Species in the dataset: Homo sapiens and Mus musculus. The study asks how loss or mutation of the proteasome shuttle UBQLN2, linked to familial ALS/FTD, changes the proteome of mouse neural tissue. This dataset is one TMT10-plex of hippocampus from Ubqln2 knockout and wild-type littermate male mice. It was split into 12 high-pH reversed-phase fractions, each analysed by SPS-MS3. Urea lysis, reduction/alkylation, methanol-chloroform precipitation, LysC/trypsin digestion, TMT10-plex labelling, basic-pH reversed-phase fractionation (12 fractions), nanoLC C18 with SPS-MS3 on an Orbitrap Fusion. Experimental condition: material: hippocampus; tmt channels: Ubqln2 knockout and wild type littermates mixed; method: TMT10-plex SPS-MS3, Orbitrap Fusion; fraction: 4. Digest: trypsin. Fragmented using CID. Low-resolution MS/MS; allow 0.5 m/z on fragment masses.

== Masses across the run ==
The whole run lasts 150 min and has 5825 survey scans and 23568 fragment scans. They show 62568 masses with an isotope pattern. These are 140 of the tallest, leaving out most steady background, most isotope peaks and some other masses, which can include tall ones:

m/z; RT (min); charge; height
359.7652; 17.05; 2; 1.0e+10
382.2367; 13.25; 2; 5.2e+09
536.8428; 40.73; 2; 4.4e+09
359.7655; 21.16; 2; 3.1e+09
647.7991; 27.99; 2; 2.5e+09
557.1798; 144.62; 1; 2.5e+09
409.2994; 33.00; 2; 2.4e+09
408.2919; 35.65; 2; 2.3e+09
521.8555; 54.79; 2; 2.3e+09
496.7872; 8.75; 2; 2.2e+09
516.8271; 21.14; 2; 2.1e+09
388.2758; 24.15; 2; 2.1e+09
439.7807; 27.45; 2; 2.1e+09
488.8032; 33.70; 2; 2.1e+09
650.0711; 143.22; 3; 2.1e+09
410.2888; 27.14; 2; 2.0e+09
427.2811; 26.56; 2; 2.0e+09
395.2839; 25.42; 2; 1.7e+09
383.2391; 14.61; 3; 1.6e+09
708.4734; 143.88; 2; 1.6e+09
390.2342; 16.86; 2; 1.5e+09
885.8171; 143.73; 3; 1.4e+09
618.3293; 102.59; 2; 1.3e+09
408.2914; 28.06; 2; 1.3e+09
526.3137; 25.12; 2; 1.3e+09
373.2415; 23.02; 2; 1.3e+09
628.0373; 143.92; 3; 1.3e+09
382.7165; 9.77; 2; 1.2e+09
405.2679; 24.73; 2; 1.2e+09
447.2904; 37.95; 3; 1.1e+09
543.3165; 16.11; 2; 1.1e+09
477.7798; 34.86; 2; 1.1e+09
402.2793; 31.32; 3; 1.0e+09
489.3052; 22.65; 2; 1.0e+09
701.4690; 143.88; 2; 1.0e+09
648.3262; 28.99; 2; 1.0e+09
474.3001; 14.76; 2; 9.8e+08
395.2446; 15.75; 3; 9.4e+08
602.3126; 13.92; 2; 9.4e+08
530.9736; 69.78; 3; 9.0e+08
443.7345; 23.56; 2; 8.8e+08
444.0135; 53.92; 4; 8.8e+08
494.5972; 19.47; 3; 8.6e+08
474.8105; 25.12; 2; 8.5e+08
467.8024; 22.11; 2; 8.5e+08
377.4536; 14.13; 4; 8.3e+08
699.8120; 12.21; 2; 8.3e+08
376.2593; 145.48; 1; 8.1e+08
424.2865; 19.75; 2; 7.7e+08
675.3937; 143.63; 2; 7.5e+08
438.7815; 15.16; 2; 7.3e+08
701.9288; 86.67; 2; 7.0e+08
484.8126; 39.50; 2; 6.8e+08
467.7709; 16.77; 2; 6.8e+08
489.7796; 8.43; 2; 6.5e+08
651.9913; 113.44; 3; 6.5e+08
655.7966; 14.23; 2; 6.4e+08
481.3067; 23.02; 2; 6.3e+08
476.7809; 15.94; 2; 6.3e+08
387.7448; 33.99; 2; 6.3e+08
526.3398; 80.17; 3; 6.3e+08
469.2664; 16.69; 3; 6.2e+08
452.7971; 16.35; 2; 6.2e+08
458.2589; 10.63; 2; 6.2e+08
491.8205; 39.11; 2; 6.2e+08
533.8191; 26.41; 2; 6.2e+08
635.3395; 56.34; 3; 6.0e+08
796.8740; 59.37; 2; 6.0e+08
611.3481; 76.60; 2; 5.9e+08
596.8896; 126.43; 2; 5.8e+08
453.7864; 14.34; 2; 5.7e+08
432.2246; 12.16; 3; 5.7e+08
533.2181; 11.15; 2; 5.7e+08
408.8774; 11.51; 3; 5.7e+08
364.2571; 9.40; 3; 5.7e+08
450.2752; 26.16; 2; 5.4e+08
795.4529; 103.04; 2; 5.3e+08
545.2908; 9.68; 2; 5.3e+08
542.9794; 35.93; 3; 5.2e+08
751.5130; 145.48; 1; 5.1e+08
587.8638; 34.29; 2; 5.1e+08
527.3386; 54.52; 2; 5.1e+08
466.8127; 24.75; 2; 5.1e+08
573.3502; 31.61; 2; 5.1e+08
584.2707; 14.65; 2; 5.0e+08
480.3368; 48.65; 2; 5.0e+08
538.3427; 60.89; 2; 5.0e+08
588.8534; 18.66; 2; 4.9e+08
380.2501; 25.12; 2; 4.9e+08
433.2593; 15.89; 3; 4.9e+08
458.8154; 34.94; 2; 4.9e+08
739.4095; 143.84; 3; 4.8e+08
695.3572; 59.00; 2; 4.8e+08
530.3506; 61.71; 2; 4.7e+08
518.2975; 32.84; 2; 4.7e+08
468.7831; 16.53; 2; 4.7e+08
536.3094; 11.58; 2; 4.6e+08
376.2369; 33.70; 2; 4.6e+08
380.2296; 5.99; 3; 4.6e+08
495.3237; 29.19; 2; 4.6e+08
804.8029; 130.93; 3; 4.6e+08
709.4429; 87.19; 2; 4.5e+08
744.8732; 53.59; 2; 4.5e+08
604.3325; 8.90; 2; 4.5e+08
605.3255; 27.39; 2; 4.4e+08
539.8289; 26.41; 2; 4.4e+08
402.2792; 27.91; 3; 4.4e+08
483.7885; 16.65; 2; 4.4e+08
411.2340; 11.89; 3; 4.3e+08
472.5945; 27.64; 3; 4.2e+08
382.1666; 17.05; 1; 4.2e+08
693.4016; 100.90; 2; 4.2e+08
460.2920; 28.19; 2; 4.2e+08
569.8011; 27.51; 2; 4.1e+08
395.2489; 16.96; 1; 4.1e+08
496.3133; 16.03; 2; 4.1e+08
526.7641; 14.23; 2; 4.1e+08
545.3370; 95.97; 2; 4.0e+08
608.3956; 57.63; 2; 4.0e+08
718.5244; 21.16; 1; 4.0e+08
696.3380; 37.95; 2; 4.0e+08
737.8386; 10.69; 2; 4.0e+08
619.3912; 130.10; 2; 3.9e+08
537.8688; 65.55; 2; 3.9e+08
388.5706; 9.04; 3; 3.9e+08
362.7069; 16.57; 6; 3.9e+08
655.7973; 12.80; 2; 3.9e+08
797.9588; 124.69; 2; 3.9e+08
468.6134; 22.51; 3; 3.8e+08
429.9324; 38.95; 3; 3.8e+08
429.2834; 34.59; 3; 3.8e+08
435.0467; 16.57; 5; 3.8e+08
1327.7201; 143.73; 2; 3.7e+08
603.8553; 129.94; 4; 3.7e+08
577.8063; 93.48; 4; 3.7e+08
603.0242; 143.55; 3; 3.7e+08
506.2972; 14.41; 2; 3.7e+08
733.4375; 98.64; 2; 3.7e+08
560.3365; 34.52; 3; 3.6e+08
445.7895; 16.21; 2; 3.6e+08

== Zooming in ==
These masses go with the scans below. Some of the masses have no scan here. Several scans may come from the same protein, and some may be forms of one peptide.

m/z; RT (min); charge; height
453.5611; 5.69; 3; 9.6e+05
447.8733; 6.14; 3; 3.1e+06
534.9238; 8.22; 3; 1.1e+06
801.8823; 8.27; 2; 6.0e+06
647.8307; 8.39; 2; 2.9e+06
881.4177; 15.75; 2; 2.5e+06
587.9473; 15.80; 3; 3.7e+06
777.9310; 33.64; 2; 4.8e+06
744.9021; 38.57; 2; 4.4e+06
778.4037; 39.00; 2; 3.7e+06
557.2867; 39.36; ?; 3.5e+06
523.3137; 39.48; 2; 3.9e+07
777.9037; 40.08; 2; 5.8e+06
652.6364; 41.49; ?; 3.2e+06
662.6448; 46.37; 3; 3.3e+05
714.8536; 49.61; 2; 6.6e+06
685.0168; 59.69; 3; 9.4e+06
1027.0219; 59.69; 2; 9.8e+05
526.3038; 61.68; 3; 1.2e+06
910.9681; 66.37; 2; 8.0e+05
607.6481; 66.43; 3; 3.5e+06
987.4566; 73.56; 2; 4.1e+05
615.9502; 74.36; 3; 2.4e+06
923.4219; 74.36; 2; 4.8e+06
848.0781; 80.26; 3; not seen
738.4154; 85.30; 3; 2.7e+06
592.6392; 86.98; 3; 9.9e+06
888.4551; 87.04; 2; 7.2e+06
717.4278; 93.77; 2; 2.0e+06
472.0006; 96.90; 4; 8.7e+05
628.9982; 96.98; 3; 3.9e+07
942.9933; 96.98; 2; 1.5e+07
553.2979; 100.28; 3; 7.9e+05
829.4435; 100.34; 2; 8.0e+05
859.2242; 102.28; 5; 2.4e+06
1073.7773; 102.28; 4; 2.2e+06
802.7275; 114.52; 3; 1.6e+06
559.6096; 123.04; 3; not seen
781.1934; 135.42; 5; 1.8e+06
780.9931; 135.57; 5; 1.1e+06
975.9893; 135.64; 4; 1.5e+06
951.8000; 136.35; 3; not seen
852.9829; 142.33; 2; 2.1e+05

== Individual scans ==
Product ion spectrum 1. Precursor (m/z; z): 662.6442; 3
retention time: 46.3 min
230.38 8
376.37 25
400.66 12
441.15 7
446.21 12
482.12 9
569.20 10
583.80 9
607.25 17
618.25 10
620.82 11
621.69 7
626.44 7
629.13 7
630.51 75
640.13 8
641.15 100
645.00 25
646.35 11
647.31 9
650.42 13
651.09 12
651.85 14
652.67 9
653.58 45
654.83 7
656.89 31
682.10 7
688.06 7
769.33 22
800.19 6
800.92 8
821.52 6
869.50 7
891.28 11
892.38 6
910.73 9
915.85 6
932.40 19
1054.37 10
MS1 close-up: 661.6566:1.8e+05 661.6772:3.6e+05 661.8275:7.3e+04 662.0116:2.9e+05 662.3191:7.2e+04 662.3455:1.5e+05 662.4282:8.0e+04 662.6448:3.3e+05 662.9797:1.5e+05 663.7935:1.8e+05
Marked peaks: 376.37 [y6-H2O++]; 441.15 [y3+]; 446.21 [b5++]; 569.20 [y4+]; 656.89 [precursor-H2O+++]; 769.33 [y6+]; 891.28 [b5+]; 892.38 [b5+ M+1]; 932.40 [y7+]; 1054.37 [b6+]
Putative peptide: [TMT6plex]-VC[Carbamidomethyl]QNC[Carbamidomethyl]YYSLQHER [0.99]

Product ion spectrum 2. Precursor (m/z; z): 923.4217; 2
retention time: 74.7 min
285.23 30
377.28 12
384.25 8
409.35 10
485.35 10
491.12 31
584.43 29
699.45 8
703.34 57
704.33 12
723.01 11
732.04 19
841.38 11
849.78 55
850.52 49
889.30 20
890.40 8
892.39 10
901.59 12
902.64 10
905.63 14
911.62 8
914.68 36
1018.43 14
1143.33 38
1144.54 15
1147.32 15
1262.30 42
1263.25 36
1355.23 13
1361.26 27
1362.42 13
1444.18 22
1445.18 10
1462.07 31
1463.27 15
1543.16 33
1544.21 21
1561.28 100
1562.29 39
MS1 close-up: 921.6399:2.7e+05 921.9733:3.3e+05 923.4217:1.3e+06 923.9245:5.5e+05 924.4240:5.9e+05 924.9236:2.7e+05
Marked peaks: 285.23 [y2+]; 377.28 [b1+]; 384.25 [y3+]; 485.35 [y4+]; 491.12 [b2+]; 584.43 [y5+]; 699.45 [y6+]; 703.34 [b4+]; 704.33 [b4+ M+1]; 849.78 [b13++]; 889.30 [b6+]; 890.40 [b6+ M+1]; 914.68 [precursor-H2O++]; 1018.43 [b7+]; 1143.33 [y10+]; 1147.32 [b8+]; 1262.30 [b9+]; 1263.25 [b9+ M+1]; 1355.23 [y12+]; 1361.26 [b10+]; 1362.42 [b10+ M+1]
Putative peptide: [TMT6plex]-FNPDGEEEDVTVHE [0.99]

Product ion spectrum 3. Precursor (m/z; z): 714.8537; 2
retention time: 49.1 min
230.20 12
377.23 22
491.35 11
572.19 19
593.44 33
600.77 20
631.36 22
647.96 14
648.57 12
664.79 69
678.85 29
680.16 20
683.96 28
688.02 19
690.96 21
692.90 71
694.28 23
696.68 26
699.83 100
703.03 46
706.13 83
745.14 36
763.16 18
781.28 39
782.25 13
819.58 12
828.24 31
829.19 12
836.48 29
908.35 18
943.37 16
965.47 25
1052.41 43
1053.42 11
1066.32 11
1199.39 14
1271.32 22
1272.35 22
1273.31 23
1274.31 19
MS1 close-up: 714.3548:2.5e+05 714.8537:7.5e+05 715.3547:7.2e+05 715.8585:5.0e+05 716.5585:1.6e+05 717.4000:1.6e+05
Marked peaks: 377.23 [b1+]; 593.44 [b3+]; 631.36 [y6-NH3+]; 680.16 [b4+]; 706.13 [precursor-H2O++]; 781.28 [b5+]; 782.25 [b5+ M+1]; 836.48 [y8+]; 965.47 [y9+]; 1052.41 [y10+]; 1053.42 [y10+ M+1]; 1066.32 [b8+]
Putative peptide: [TMT6plex]-FSESTPMGTSR [0.99]

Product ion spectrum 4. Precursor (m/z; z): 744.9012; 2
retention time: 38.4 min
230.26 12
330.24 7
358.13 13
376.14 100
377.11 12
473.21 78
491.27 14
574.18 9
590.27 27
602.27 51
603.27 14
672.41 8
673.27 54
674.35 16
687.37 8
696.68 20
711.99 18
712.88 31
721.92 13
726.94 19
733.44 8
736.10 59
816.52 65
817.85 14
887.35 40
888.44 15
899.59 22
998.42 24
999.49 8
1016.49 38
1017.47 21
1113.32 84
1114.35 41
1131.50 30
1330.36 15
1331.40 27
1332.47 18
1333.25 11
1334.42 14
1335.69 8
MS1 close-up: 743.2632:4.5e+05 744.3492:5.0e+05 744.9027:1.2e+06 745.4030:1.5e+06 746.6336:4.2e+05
Marked peaks: 330.24 [a1+]; 358.13 [b1+]; 376.14 [y1+]; 377.11 [y1+ M+1]; 473.21 [b2+]; 491.27 [y2+]; 574.18 [a3+]; 590.27 [y3+]; 602.27 [b3+]; 603.27 [b3+ M+1]; 673.27 [b4+]; 674.35 [b4+ M+1]; 736.10 [precursor-H2O++]; 816.52 [y5+]; 887.35 [y6+]; 888.44 [y6+ M+1]; 998.42 [b7+]; 1016.49 [y7+]; 1017.47 [y7+ M+1]; 1113.32 [b8+]; 1114.35 [b8+ M+1]; 1131.50 [y8+]
Putative peptide: [TMT6plex]-QDEAPEVDK[TMT6plex] [0.99]

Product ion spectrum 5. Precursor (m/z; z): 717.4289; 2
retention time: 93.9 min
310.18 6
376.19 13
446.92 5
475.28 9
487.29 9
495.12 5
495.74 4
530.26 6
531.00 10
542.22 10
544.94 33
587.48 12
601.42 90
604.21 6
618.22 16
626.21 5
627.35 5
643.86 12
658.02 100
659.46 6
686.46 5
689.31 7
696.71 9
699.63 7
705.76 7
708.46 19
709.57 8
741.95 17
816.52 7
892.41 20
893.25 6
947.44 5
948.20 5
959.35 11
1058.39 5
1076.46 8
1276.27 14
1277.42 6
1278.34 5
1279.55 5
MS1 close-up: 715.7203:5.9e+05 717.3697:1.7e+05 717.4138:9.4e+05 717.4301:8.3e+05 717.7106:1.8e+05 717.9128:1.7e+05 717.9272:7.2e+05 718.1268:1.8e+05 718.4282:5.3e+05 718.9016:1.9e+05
Marked peaks: 376.19 [y1+]; 475.28 [y2+]; 487.29 [b2+]; 601.42 [b3-NH3+]; 604.21 [y3+]; 618.22 [b3+]; 689.31 [a4+]; 708.46 [precursor-H2O++]; 816.52 [y5+]; 947.44 [y6+]; 959.35 [b6+]; 1076.46 [y7+]
Putative peptide: [TMT6plex]-QEMVIEVK[TMT6plex] [0.95]

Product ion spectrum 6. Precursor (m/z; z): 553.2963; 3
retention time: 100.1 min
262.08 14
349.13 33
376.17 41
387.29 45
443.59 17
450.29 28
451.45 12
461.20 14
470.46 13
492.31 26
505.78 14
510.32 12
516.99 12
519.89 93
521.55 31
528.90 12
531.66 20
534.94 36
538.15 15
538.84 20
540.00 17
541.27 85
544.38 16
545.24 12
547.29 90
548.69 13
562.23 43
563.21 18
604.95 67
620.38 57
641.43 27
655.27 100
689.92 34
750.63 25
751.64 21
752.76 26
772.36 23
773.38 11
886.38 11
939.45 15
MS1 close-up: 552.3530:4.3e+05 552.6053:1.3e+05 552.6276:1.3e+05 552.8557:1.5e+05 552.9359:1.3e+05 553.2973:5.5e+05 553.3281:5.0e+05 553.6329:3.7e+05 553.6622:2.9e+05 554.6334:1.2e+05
Marked peaks: 262.08 [y2+]; 349.13 [y3+]; 450.29 [y4+]; 461.20 [b7-H2O++]; 470.46 [b7++]; 519.89 [b8++]; 547.29 [precursor-H2O+++]; 548.69 [b9++]; 604.95 [b10++]; 620.38 [y6+]; 655.27 [b11++]; 689.92 [b12-H2O++]; 939.45 [b7+]
Putative peptide: [TMT6plex]-VATYMSGVGLTSSR [0.90]

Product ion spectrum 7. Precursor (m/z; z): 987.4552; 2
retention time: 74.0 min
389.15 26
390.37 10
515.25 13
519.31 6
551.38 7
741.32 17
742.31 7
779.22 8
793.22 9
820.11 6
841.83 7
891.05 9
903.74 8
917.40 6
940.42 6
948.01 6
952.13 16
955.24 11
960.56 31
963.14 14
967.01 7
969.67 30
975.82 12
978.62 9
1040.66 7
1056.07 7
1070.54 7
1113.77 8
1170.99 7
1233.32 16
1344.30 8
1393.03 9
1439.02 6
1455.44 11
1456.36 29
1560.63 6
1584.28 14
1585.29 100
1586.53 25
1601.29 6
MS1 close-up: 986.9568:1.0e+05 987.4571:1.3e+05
Marked peaks: no assignments
Putative peptide: unknown

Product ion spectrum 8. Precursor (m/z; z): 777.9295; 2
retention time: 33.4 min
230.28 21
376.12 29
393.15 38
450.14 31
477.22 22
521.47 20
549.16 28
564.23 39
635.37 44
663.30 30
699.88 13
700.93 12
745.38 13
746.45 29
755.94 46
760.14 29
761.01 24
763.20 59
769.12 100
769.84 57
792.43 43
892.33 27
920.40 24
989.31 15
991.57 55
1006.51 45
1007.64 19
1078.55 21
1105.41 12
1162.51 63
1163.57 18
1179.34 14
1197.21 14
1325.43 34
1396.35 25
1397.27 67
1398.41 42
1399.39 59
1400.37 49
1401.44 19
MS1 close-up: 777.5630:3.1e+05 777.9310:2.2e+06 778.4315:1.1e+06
Marked peaks: 376.12 [y1+]; 393.15 [b1+]; 450.14 [b2+]; 477.22 [y2+]; 521.47 [a3+]; 549.16 [b3+]; 564.23 [y3+]; 635.37 [y4+]; 663.30 [b4+]; 745.38 [y5-H2O+]; 746.45 [y5-NH3+]; 763.20 [y5+]; 769.12 [precursor-H2O++]; 769.84 [precursor-NH3++]; 792.43 [b5+]; 892.33 [y6+]; 920.40 [b6+]; 989.31 [y7-NH3+]; 991.57 [b7+]; 1006.51 [y7+]; 1007.64 [y7+ M+1]; 1078.55 [b8+]; 1105.41 [y8+]; 1162.51 [y9+]; 1163.57 [y9+ M+1]; 1179.34 [b9+]
Putative peptide: [TMT6plex]-YGVNEQASTK[TMT6plex] [0.99]

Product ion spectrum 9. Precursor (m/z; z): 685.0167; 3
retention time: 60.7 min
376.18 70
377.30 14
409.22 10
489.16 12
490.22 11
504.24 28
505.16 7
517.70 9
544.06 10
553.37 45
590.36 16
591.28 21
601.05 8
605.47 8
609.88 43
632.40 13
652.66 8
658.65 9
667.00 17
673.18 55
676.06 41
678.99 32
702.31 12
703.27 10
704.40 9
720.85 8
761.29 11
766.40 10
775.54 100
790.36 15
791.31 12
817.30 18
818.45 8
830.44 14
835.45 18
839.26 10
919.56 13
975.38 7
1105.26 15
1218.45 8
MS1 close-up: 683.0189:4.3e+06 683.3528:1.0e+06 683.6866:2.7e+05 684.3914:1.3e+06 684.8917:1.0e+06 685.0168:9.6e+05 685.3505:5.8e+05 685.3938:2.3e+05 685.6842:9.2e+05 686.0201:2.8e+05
Marked peaks: 376.18 [y1+]; 377.30 [y1+ M+1]; 504.24 [y2+]; 517.70 [b8++]; 553.37 [b9++]; 601.05 [b10-H2O++]; 605.47 [y3+]; 609.88 [b10++]; 632.40 [y9++ or b4+]; 678.99 [precursor-H2O+++]; 702.31 [y4-H2O+ or y11-H2O++]; 761.29 [y12++]; 766.40 [b13-H2O++]; 775.54 [b13++]; 790.36 [b6+]; 830.44 [b14-H2O++]; 835.45 [y5+]; 839.26 [b14++]; 1105.26 [b9+]; 1218.45 [b10+]
Putative peptide: [TMT6plex]-SSEVGTDEALDDTQK[TMT6plex] [0.99]

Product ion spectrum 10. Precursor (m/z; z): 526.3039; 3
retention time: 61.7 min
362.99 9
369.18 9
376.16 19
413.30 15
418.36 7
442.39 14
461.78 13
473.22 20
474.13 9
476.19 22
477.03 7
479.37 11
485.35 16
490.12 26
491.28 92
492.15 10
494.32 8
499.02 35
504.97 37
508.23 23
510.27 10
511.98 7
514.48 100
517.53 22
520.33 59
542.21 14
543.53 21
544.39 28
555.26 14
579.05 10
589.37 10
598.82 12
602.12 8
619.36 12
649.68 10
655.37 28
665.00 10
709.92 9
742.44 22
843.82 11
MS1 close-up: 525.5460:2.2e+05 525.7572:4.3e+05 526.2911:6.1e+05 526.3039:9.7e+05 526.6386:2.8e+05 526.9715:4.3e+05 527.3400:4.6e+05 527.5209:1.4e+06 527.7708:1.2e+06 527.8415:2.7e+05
Marked peaks: 376.16 [y1+]; 418.36 [y5++]; 461.78 [y6++]; 473.22 [y2-NH3+]; 474.13 [y2-NH3+ M+1]; 490.12 [y2+]; 514.48 [a3+]; 520.33 [precursor-H2O+++]; 542.21 [b3+]; 544.39 [b8++]; 619.36 [y3+]; 655.37 [b4+]; 742.44 [b5+]
Putative peptide: [TMT6plex]-AQIISTDENK[TMT6plex] [0.99]

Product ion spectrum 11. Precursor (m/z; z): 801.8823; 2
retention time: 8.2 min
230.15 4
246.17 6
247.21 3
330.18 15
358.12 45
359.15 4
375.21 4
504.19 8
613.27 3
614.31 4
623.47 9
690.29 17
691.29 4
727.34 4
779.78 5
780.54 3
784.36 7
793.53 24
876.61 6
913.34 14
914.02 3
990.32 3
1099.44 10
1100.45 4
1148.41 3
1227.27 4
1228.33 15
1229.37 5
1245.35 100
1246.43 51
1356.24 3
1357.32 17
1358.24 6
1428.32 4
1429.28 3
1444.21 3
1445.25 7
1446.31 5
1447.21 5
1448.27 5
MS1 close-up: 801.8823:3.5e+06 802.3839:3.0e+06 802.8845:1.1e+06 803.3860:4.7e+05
Marked peaks: 246.17 [y2+]; 330.18 [a1+]; 358.12 [b1+]; 359.15 [b1+ M+1]; 375.21 [y3+]; 504.19 [y4+]; 613.27 [b4+]; 614.31 [y12-H2O++]; 623.47 [y12++]; 690.29 [y6+]; 691.29 [y6+ M+1]; 727.34 [b5+]; 784.36 [b6+]; 913.34 [b7+]; 990.32 [y9+]; 1099.44 [b9+]; 1100.45 [b9+ M+1]; 1148.41 [y11+]; 1228.33 [b10+ or y12-NH3+]; 1245.35 [y12+]; 1246.43 [y12+ M+1]; 1357.32 [b11+]; 1358.24 [b11+ M+1]
Putative peptide: [TMT6plex]-QPGTNGEGEEEAR [0.99]

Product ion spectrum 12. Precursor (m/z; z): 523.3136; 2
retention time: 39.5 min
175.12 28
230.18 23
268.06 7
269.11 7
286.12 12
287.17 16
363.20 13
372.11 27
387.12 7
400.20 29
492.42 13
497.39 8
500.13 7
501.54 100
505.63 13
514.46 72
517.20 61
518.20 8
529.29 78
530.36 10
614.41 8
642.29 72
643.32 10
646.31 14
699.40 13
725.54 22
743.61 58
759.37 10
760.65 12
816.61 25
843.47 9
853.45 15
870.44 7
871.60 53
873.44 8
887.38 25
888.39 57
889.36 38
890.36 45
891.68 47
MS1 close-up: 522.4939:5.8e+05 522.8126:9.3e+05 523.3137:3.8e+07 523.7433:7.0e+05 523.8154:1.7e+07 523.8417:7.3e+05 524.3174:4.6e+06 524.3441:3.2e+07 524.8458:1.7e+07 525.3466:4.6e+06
Marked peaks: 175.12 [y1+]; 286.12 [y2-NH3+]; 287.17 [b1+]; 387.12 [y3-NH3+]; 400.20 [b2+]; 500.13 [y4-NH3+]; 514.46 [precursor-H2O++]; 517.20 [y4+]; 518.20 [y4+ M+1]; 529.29 [b3+]; 530.36 [b3+ M+1]; 614.41 [a4+]; 642.29 [b4+]; 643.32 [b4+ M+1]; 646.31 [y5+]; 759.37 [y6+]; 843.47 [a6+]; 853.45 [b6-H2O+]; 871.60 [b6+]
Putative peptide: [TMT6plex]-GLELTQR [0.99]

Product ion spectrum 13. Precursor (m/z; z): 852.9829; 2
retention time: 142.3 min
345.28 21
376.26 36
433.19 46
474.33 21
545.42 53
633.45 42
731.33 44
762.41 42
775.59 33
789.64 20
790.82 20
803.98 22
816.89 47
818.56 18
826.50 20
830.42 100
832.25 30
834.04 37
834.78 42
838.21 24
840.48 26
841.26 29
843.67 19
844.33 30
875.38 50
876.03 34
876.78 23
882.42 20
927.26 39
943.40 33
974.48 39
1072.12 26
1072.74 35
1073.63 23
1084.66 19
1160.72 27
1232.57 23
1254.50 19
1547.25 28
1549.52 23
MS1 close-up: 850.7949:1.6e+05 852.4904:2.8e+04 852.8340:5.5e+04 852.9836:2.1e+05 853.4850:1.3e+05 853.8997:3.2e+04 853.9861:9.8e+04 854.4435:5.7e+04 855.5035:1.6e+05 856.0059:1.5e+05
Marked peaks: 345.28 [b1+]; 376.26 [y1+]; 433.19 [y2+]; 474.33 [b2+]; 545.42 [b3+]; 633.45 [y4+]; 731.33 [b4+]; 762.41 [y5+]; 830.42 [b5+]; 875.38 [y6+]; 943.40 [b6+]; 974.48 [y7+]; 1072.74 [b7+]; 1073.63 [b7+ M+1]; 1160.72 [y8+]; 1254.50 [b9-H2O+]
Putative peptide: [TMT6plex]-DEAWVLETVGK[TMT6plex] [0.99]

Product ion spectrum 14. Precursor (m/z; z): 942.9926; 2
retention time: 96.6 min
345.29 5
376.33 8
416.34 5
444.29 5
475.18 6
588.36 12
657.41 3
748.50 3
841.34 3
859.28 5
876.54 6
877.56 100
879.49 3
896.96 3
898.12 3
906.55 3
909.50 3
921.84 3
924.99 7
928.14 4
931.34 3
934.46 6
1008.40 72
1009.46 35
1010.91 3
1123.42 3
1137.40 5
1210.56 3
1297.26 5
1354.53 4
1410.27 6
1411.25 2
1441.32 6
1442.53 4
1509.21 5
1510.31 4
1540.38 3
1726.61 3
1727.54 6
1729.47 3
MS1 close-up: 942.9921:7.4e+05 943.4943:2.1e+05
Marked peaks: 345.29 [b1+]; 376.33 [y1+]; 444.29 [b2+]; 475.18 [y2+]; 588.36 [y3+]; 748.50 [y4+]; 859.28 [b7-H2O+]; 877.56 [b7+]; 1008.40 [y6+]; 1009.46 [y6+ M+1]; 1123.42 [y7+]; 1137.40 [b9+]; 1210.56 [y8+]; 1354.53 [y10+]
Putative peptide: [TMT6plex]-DVSGSSDPYC[Carbamidomethyl]LVK[TMT6plex] [0.99]

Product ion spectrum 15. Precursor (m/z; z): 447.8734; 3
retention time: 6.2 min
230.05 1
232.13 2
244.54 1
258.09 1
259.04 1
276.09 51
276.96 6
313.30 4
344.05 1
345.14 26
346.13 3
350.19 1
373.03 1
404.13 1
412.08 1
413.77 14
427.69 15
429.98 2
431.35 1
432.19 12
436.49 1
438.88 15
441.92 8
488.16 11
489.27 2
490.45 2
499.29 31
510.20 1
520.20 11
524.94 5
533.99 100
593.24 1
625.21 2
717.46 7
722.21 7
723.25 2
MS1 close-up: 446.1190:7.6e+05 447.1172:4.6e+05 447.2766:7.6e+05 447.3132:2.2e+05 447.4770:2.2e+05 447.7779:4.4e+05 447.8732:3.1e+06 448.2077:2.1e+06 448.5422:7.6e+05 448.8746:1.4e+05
Marked peaks: 276.09 [y2+]; 313.30 [y5++]; 345.14 [b1+]; 427.69 [b5++]; 488.16 [y4+]; 489.27 [y4+ M+1]; 499.29 [y8++]; 533.99 [b7++]; 722.21 [y6-H2O+]; 723.25 [y6-H2O+ M+1]
Putative peptide: [TMT6plex]-DPC[Carbamidomethyl]DHPDTR [0.99]

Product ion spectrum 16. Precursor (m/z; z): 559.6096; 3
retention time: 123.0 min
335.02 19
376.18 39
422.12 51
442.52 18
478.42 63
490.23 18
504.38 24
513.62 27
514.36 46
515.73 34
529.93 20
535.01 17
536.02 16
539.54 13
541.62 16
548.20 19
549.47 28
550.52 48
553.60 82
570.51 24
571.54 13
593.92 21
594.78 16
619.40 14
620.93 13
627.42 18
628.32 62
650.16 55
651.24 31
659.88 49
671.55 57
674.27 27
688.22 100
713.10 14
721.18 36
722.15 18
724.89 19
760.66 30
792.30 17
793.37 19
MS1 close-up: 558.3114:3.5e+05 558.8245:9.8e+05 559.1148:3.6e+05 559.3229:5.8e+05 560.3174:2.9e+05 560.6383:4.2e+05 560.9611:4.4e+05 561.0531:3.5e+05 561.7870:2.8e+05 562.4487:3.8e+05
Marked peaks: 335.02 [y2+]; 422.12 [y3+]; 442.52 [y7++]; 478.42 [b6++]; 513.62 [b7++]; 535.01 [y4+]; 628.32 [b9++]; 650.16 [y5+]; 671.55 [b10++]; 721.18 [y6+]; 722.15 [y6+ M+1]; 792.30 [b5+]
Putative peptide: [TMT6plex]-TFAWGYADLSC[Carbamidomethyl]R with an M+1 precursor [0.99]

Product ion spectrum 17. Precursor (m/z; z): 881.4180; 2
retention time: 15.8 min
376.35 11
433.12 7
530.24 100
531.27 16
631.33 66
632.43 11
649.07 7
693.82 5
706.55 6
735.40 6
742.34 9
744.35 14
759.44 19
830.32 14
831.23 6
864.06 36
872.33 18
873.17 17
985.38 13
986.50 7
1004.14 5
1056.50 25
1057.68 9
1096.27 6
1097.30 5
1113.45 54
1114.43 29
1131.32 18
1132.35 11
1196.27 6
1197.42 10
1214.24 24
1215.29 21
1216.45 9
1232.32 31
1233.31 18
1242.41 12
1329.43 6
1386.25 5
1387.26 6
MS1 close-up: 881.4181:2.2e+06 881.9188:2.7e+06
Marked peaks: 376.35 [y1+]; 530.24 [y3+]; 531.27 [y3+ M+1]; 631.33 [y4+]; 632.43 [y4+ M+1]; 649.07 [b6+]; 693.82 [y12++]; 735.40 [y13-H2O++]; 742.34 [y5-NH3+]; 744.35 [y13++]; 759.44 [y5+]; 830.32 [y6+]; 831.23 [y6+ M+1]; 872.33 [precursor-H2O++]; 985.38 [b10-H2O+]; 986.50 [b10-H2O+ M+1]; 1056.50 [y8+]; 1057.68 [y8+ M+1]; 1113.45 [y9+]; 1114.43 [y9+ M+1]; 1131.32 [b11+]; 1132.35 [b11+ M+1]; 1214.24 [b12-H2O+]; 1215.29 [b12-H2O+ M+1]; 1232.32 [b12+]; 1233.31 [b12+ M+1]; 1242.41 [y10+]; 1386.25 [b14+]
Putative peptide: C[Carbamidomethyl]NTGSEGPEAQTPGK[TMT6plex] [0.99]

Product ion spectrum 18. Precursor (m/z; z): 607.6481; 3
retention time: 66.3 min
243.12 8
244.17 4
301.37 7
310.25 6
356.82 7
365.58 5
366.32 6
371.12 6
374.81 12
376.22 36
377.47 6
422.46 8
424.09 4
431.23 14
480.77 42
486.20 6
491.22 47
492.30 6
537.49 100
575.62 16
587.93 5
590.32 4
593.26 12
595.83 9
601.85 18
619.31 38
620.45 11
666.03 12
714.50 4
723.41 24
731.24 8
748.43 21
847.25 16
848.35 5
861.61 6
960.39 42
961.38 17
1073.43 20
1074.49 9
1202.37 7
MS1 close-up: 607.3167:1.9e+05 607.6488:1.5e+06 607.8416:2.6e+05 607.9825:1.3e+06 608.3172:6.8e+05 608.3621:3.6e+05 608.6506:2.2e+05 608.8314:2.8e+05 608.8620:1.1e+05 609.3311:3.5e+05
Marked peaks: 310.25 [y3++]; 374.81 [y4++]; 376.22 [y1+]; 424.09 [b6++]; 431.23 [y5++]; 480.77 [b7++]; 491.22 [y2+]; 492.30 [y2+ M+1]; 537.49 [b8++]; 593.26 [b9-H2O++ or b9-NH3++]; 619.31 [y3+]; 620.45 [y3+ M+1]; 666.03 [b10++]; 714.50 [b11-H2O++]; 723.41 [b11++]; 731.24 [y4-NH3+]; 748.43 [y4+]; 847.25 [b6+]; 848.35 [b6+ M+1]; 861.61 [y5+]; 960.39 [b7+]; 961.38 [b7+ M+1]; 1073.43 [b8+]; 1074.49 [b8+ M+1]
Putative peptide: [TMT6plex]-DDANSDILEQDK[TMT6plex] [0.99]

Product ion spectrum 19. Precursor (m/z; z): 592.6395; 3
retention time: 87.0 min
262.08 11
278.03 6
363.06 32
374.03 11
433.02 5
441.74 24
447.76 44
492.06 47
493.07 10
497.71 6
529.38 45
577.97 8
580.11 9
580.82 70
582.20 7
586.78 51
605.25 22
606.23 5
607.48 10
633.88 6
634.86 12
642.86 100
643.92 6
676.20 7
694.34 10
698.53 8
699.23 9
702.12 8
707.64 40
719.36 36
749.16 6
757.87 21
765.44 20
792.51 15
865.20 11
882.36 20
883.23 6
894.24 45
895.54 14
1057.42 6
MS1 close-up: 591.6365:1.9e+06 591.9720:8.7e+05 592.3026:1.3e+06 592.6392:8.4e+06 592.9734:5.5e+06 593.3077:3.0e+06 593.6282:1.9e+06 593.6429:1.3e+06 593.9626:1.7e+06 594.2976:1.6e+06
Marked peaks: 262.08 [y2+]; 363.06 [y3+]; 441.74 [y7++]; 447.76 [b6++]; 492.06 [y4+]; 493.07 [y4+ M+1]; 529.38 [b7++]; 605.25 [y5+]; 606.23 [y5+ M+1]; 607.48 [b3+]; 633.88 [b9-H2O++]; 642.86 [b9++]; 676.20 [b4-H2O+]; 694.34 [b4+]; 698.53 [b10-H2O++]; 707.64 [b10++]; 719.36 [y6+]; 757.87 [b11++]; 765.44 [b5+]; 792.51 [b12-H2O++]; 882.36 [y7+]; 883.23 [y7+ M+1]; 894.24 [b6+]; 1057.42 [b7+]
Putative peptide: [TMT6plex]-TYLSAEYNLETSR [0.99]

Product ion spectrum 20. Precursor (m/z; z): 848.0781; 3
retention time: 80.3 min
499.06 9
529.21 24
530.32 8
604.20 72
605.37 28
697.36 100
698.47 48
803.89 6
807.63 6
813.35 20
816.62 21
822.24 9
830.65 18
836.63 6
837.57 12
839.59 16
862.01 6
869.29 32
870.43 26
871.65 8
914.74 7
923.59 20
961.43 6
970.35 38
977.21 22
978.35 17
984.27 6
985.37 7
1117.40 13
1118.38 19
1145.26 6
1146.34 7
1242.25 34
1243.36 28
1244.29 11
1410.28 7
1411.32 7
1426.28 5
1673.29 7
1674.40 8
Marked peaks: 529.21 [b3+]; 530.32 [b3+ M+1]; 604.20 [y6+]; 605.37 [y6+ M+1]; 697.36 [b5+]; 698.47 [b5+ M+1]; 837.57 [b14++]; 869.29 [y9+]; 970.35 [b17++]; 984.27 [y10+]; 1117.40 [b9+ or b20-H2O++]
Putative peptide: [TMT6plex]-EAVPAPPPEPESQDPPAPSQDAS [0.90]

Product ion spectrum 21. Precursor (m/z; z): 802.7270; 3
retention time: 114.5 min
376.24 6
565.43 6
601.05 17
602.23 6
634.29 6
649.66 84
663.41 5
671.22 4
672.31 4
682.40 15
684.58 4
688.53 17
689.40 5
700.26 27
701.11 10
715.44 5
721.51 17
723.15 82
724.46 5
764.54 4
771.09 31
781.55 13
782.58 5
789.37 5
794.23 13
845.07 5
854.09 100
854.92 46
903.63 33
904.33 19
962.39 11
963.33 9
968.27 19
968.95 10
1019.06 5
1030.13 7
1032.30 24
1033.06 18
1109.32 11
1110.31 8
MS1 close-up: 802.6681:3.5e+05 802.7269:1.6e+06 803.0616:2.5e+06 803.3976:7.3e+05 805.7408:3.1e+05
Marked peaks: 376.24 [y1+]; 601.05 [b5+]; 602.23 [b5+ M+1]; 649.66 [y10++]; 663.41 [y4+]; 688.53 [y16+++ or b12++]; 700.26 [b6+]; 701.11 [b6+ M+1]; 721.51 [y17+++]; 723.15 [y11++]; 764.54 [y18+++]; 854.09 [y13++]; 903.63 [y14++]; 962.39 [b8+]; 968.27 [y15++]; 1032.30 [y16++]; 1109.32 [b9+]; 1110.31 [b9+ M+1]
Putative peptide: DEVQEVVYFPAVDHDAESK[TMT6plex] [0.99]

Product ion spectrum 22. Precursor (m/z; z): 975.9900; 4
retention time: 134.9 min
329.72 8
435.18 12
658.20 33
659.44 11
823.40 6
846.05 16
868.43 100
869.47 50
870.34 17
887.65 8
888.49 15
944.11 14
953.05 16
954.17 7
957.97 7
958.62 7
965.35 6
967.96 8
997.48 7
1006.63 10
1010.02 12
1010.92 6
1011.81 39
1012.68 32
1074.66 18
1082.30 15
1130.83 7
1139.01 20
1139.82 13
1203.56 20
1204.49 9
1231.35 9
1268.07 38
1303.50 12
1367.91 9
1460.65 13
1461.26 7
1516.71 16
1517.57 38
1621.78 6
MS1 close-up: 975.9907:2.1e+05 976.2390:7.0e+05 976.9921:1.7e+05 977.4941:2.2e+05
Marked peaks: 329.72 [y4++]; 435.18 [y6++]; 658.20 [y4+]; 823.40 [b11++]; 868.43 [y6+]; 869.47 [y6+ M+1]; 888.49 [b6+]; 1010.02 [b14++]; 1074.66 [b15++]; 1139.01 [b16++]; 1203.56 [b17++ or a9+]; 1231.35 [b9+]; 1268.07 [b18++]; 1303.50 [b19++]; 1367.91 [b20++]; 1460.65 [b22++]; 1517.57 [b23++]
Putative peptide: [TMT6plex]-AEVTEEVEDGK[TMT6plex]EEDEEEEAENALPIPANK[TMT6plex] [0.99]

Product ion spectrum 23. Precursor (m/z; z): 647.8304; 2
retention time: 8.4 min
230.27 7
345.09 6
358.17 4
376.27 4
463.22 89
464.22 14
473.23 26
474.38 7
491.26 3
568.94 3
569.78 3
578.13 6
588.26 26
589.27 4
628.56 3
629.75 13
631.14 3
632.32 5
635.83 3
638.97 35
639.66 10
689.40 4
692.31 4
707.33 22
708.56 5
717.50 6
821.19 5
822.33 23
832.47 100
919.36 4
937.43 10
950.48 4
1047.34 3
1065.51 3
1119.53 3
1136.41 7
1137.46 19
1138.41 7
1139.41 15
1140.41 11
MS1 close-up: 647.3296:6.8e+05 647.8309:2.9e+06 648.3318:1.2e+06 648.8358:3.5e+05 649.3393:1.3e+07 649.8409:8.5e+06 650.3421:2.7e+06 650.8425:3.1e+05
Marked peaks: 358.17 [b1+]; 376.27 [y1+]; 463.22 [y2+]; 464.22 [y2+ M+1]; 473.23 [b2+]; 474.38 [b2+ M+1]; 588.26 [b3+]; 589.27 [b3+ M+1]; 638.97 [precursor-H2O++]; 639.66 [precursor-NH3++]; 707.33 [y4+]; 822.33 [y5+]; 832.47 [b5+]; 937.43 [y6+]
Putative peptide: [TMT6plex]-QDDEDSK[TMT6plex] [0.99]

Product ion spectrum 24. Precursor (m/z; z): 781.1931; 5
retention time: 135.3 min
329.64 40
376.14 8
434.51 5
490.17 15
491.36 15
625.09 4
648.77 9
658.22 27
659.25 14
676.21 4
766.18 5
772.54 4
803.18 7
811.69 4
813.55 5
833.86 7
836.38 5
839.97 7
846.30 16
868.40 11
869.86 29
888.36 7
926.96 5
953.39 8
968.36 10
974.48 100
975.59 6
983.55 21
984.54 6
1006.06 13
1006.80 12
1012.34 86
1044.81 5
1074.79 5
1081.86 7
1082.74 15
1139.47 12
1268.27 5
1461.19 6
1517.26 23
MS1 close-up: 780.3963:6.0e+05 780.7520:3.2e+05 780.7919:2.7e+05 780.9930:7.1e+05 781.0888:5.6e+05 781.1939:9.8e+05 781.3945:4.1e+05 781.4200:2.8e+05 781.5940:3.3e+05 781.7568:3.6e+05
Marked peaks: 329.64 [y4++]; 376.14 [y1+]; 490.17 [y2+]; 648.77 [y10++]; 658.22 [y4+]; 659.25 [y4+ M+1]; 868.40 [y6+]; 888.36 [b6+]; 1139.47 [b16++]; 1268.27 [b18++]; 1517.26 [b23++]
Putative peptide: [TMT6plex]-AEVTEEVEDGK[TMT6plex]EEDEEEEAENALPIPANK[TMT6plex] with an M+1 precursor [0.85]

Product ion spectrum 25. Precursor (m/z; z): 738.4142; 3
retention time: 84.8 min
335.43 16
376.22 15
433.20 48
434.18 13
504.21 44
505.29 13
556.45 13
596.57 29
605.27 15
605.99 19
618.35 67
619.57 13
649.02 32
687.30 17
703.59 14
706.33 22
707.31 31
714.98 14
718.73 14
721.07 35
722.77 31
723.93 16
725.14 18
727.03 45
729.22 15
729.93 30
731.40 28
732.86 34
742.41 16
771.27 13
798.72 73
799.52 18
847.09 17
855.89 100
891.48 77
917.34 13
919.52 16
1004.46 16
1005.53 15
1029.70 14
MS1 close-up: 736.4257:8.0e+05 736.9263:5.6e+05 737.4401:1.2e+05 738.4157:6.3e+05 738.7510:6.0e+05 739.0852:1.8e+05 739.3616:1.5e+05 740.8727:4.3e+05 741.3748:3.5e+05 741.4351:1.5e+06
Marked peaks: 335.43 [b4++]; 376.22 [y1+]; 433.20 [y2+]; 434.18 [y2+ M+1]; 504.21 [y3+]; 505.29 [y3+ M+1]; 605.27 [b10++]; 618.35 [y4+]; 649.02 [b11++]; 731.40 [y5+]; 798.72 [b14++]; 855.89 [b15++]; 917.34 [y7+]; 919.52 [b17++]; 1004.46 [y8+]
Putative peptide: [TMT6plex]-RPADVSPASVSGELNAGK[TMT6plex] [0.99]

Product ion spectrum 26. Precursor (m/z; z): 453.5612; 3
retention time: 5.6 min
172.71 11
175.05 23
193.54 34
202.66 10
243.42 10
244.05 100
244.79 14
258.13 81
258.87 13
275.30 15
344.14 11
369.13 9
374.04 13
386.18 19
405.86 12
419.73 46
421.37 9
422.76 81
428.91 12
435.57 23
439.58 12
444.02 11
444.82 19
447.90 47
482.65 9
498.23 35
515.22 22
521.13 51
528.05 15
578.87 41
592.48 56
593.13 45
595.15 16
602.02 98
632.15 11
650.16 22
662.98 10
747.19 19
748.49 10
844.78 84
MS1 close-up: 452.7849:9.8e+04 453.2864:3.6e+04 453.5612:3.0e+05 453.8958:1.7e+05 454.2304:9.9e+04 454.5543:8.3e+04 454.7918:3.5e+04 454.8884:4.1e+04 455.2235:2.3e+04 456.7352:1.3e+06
Marked peaks: 175.05 [y1+]; 193.54 [b1++]; 258.13 [b2++]; 374.04 [y6++]; 386.18 [b1+]; 419.73 [b5++]; 422.76 [y7++]; 498.23 [b2-NH3+]; 515.22 [b2+]; 521.13 [y4+]; 528.05 [b7++]; 592.48 [b8++]; 632.15 [y5-H2O+]; 650.16 [y5+]; 747.19 [y6+]
Putative peptide: [TMT6plex]-REPPEGC[Carbamidomethyl]ER [0.99]

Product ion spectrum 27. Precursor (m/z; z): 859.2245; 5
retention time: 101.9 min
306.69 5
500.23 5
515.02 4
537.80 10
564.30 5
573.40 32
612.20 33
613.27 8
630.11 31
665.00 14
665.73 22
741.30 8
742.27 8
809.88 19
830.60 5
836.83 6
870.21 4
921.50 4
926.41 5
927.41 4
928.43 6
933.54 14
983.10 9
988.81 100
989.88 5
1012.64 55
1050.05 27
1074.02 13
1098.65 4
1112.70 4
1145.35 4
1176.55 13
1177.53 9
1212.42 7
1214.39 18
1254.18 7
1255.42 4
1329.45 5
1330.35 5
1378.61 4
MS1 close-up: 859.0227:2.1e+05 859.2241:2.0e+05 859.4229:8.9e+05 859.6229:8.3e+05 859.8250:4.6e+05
Marked peaks: 306.69 [y6++]; 500.23 [b3+]; 515.02 [y5+]; 537.80 [b9++]; 564.30 [y11++]; 573.40 [b10++]; 612.20 [y6+]; 613.27 [y6+ M+1]; 630.11 [b11++]; 665.73 [b12++]; 741.30 [y7+]; 870.21 [y8+]; 928.43 [b8-NH3+]; 933.54 [y19++]; 988.81 [y27+++]; 1012.64 [y28+++]; 1050.05 [y29+++]; 1145.35 [b10+]; 1176.55 [y21++]; 1214.39 [b20++]; 1329.45 [b12+]; 1330.35 [b12+ M+1]
Putative peptide: [TMT6plex]-AAQSGEGDEALAPTQTLAEK[TMT6plex]PTEGPEAGGAEEEPPGGER [0.90]

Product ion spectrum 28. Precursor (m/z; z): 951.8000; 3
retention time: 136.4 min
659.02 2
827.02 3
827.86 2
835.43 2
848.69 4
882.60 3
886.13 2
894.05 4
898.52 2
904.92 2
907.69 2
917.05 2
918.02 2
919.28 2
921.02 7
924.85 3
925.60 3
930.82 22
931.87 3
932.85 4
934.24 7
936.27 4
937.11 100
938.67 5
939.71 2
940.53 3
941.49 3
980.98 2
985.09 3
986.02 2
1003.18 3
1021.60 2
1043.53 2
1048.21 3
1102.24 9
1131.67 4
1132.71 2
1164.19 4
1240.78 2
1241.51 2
Marked peaks: no assignments
Putative peptide: no confident match

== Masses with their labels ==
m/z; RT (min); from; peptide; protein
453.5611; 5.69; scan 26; [TMT6plex]-REPPEGC[Carbamidomethyl]ER; Glcci1 (or a close relative)
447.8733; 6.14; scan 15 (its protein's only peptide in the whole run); [TMT6plex]-DPC[Carbamidomethyl]DHPDTR; Cmpk2 (rests on one peptide)
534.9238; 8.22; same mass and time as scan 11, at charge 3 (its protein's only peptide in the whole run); [TMT6plex]-QPGTNGEGEEEAR; Ankfy1 (rests on one peptide)
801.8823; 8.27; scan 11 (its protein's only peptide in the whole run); [TMT6plex]-QPGTNGEGEEEAR; Ankfy1 (rests on one peptide)
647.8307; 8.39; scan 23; [TMT6plex]-QDDEDSK[TMT6plex]; Pum2
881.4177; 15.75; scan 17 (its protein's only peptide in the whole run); C[Carbamidomethyl]NTGSEGPEAQTPGK[TMT6plex]; Pitpnm1 (rests on one peptide)
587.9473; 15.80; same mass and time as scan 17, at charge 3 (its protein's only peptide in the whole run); C[Carbamidomethyl]NTGSEGPEAQTPGK[TMT6plex]; Pitpnm1 (rests on one peptide)
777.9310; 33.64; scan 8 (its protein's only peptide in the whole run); [TMT6plex]-YGVNEQASTK[TMT6plex]; Arhgap21 (rests on one peptide)
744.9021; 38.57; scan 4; [TMT6plex]-QDEAPEVDK[TMT6plex]; Ncoa7
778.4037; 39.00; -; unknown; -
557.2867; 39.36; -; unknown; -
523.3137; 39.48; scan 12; [TMT6plex]-GLELTQR; Fmnl1
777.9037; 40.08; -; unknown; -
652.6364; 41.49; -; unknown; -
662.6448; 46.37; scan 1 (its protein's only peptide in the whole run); [TMT6plex]-VC[Carbamidomethyl]QNC[Carbamidomethyl]YYSLQHER; Wdfy3 (rests on one peptide)
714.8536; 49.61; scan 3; [TMT6plex]-FSESTPMGTSR; Fmnl1
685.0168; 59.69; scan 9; [TMT6plex]-SSEVGTDEALDDTQK[TMT6plex]; Slk
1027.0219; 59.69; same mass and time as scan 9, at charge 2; [TMT6plex]-SSEVGTDEALDDTQK[TMT6plex]; Slk
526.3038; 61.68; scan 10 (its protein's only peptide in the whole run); [TMT6plex]-AQIISTDENK[TMT6plex]; Tdrd7 (rests on one peptide)
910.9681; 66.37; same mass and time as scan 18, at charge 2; [TMT6plex]-DDANSDILEQDK[TMT6plex]; Ncoa7
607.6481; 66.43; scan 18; [TMT6plex]-DDANSDILEQDK[TMT6plex]; Ncoa7
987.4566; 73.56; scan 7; unknown; -
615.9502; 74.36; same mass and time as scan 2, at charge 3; [TMT6plex]-FNPDGEEEDVTVHE; Cep170
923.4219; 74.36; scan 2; [TMT6plex]-FNPDGEEEDVTVHE; Cep170
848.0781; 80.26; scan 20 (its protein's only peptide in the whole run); [TMT6plex]-EAVPAPPPEPESQDPPAPSQDAS; Bod1 (rests on one peptide)
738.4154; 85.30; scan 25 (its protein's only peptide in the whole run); [TMT6plex]-RPADVSPASVSGELNAGK[TMT6plex]; Usp8 (rests on one peptide)
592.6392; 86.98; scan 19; [TMT6plex]-TYLSAEYNLETSR; Srgap3 (or a close relative)
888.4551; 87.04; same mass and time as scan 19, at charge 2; [TMT6plex]-TYLSAEYNLETSR; Srgap3 (or a close relative)
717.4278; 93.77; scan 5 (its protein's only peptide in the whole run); [TMT6plex]-QEMVIEVK[TMT6plex]; Arhgef17 (rests on one peptide)
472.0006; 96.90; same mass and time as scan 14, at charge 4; [TMT6plex]-DVSGSSDPYC[Carbamidomethyl]LVK[TMT6plex]; Rasal1
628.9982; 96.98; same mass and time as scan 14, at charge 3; [TMT6plex]-DVSGSSDPYC[Carbamidomethyl]LVK[TMT6plex]; Rasal1
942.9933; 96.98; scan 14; [TMT6plex]-DVSGSSDPYC[Carbamidomethyl]LVK[TMT6plex]; Rasal1
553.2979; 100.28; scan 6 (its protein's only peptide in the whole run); [TMT6plex]-VATYMSGVGLTSSR; Nudt14 (rests on one peptide)
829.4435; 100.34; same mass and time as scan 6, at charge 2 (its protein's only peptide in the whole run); [TMT6plex]-VATYMSGVGLTSSR; Nudt14 (rests on one peptide)
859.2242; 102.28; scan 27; [TMT6plex]-AAQSGEGDEALAPTQTLAEK[TMT6plex]PTEGPEAGGAEEEPPGGER; Slk
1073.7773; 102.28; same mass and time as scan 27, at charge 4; [TMT6plex]-AAQSGEGDEALAPTQTLAEK[TMT6plex]PTEGPEAGGAEEEPPGGER; Slk
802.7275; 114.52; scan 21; DEVQEVVYFPAVDHDAESK[TMT6plex]; Scrn1
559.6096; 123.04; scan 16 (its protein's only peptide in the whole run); [TMT6plex]-TFAWGYADLSC[Carbamidomethyl]R with an M+1 precursor; Wdfy3 (rests on one peptide)
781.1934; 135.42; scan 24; [TMT6plex]-AEVTEEVEDGK[TMT6plex]EEDEEEEAENALPIPANK[TMT6plex] with an M+1 precursor; Slk
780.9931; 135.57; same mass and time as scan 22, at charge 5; [TMT6plex]-AEVTEEVEDGK[TMT6plex]EEDEEEEAENALPIPANK[TMT6plex]; Slk
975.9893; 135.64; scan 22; [TMT6plex]-AEVTEEVEDGK[TMT6plex]EEDEEEEAENALPIPANK[TMT6plex]; Slk
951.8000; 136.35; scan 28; unknown; -
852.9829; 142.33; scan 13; [TMT6plex]-DEAWVLETVGK[TMT6plex]; Scrn1

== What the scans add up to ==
- Scans 1 and 16: 2 peptides of WD repeat and FYVE domain-containing protein 3 (Wdfy3, Q6VNB8). These scans cover residues 3031-3042 and 3487-3499 of its 3508 residues.
- Scans 3 and 12: 2 peptides of Formin-like protein 1 (Fmnl1, Q9JL26). These scans cover residues 446-456 and 920-926 of its 1094 residues.
- Scans 4 and 18: 2 peptides of Nuclear receptor coactivator 7 (Ncoa7, Q6DFV7). These scans cover residues 46-57 and 488-496 of its 943 residues.
- Scans 9, 22, 24 and 27: 3 peptides of STE20-like serine/threonine-protein kinase (Slk, O54988). These scans cover residues 309-337, 542-556 and 563-601 of its 1233 residues.
- Scans 13 and 21: 2 peptides of Secernin-1 (Scrn1, Q9CZC8). These scans cover residues 33-51 and 163-173 of its 414 residues.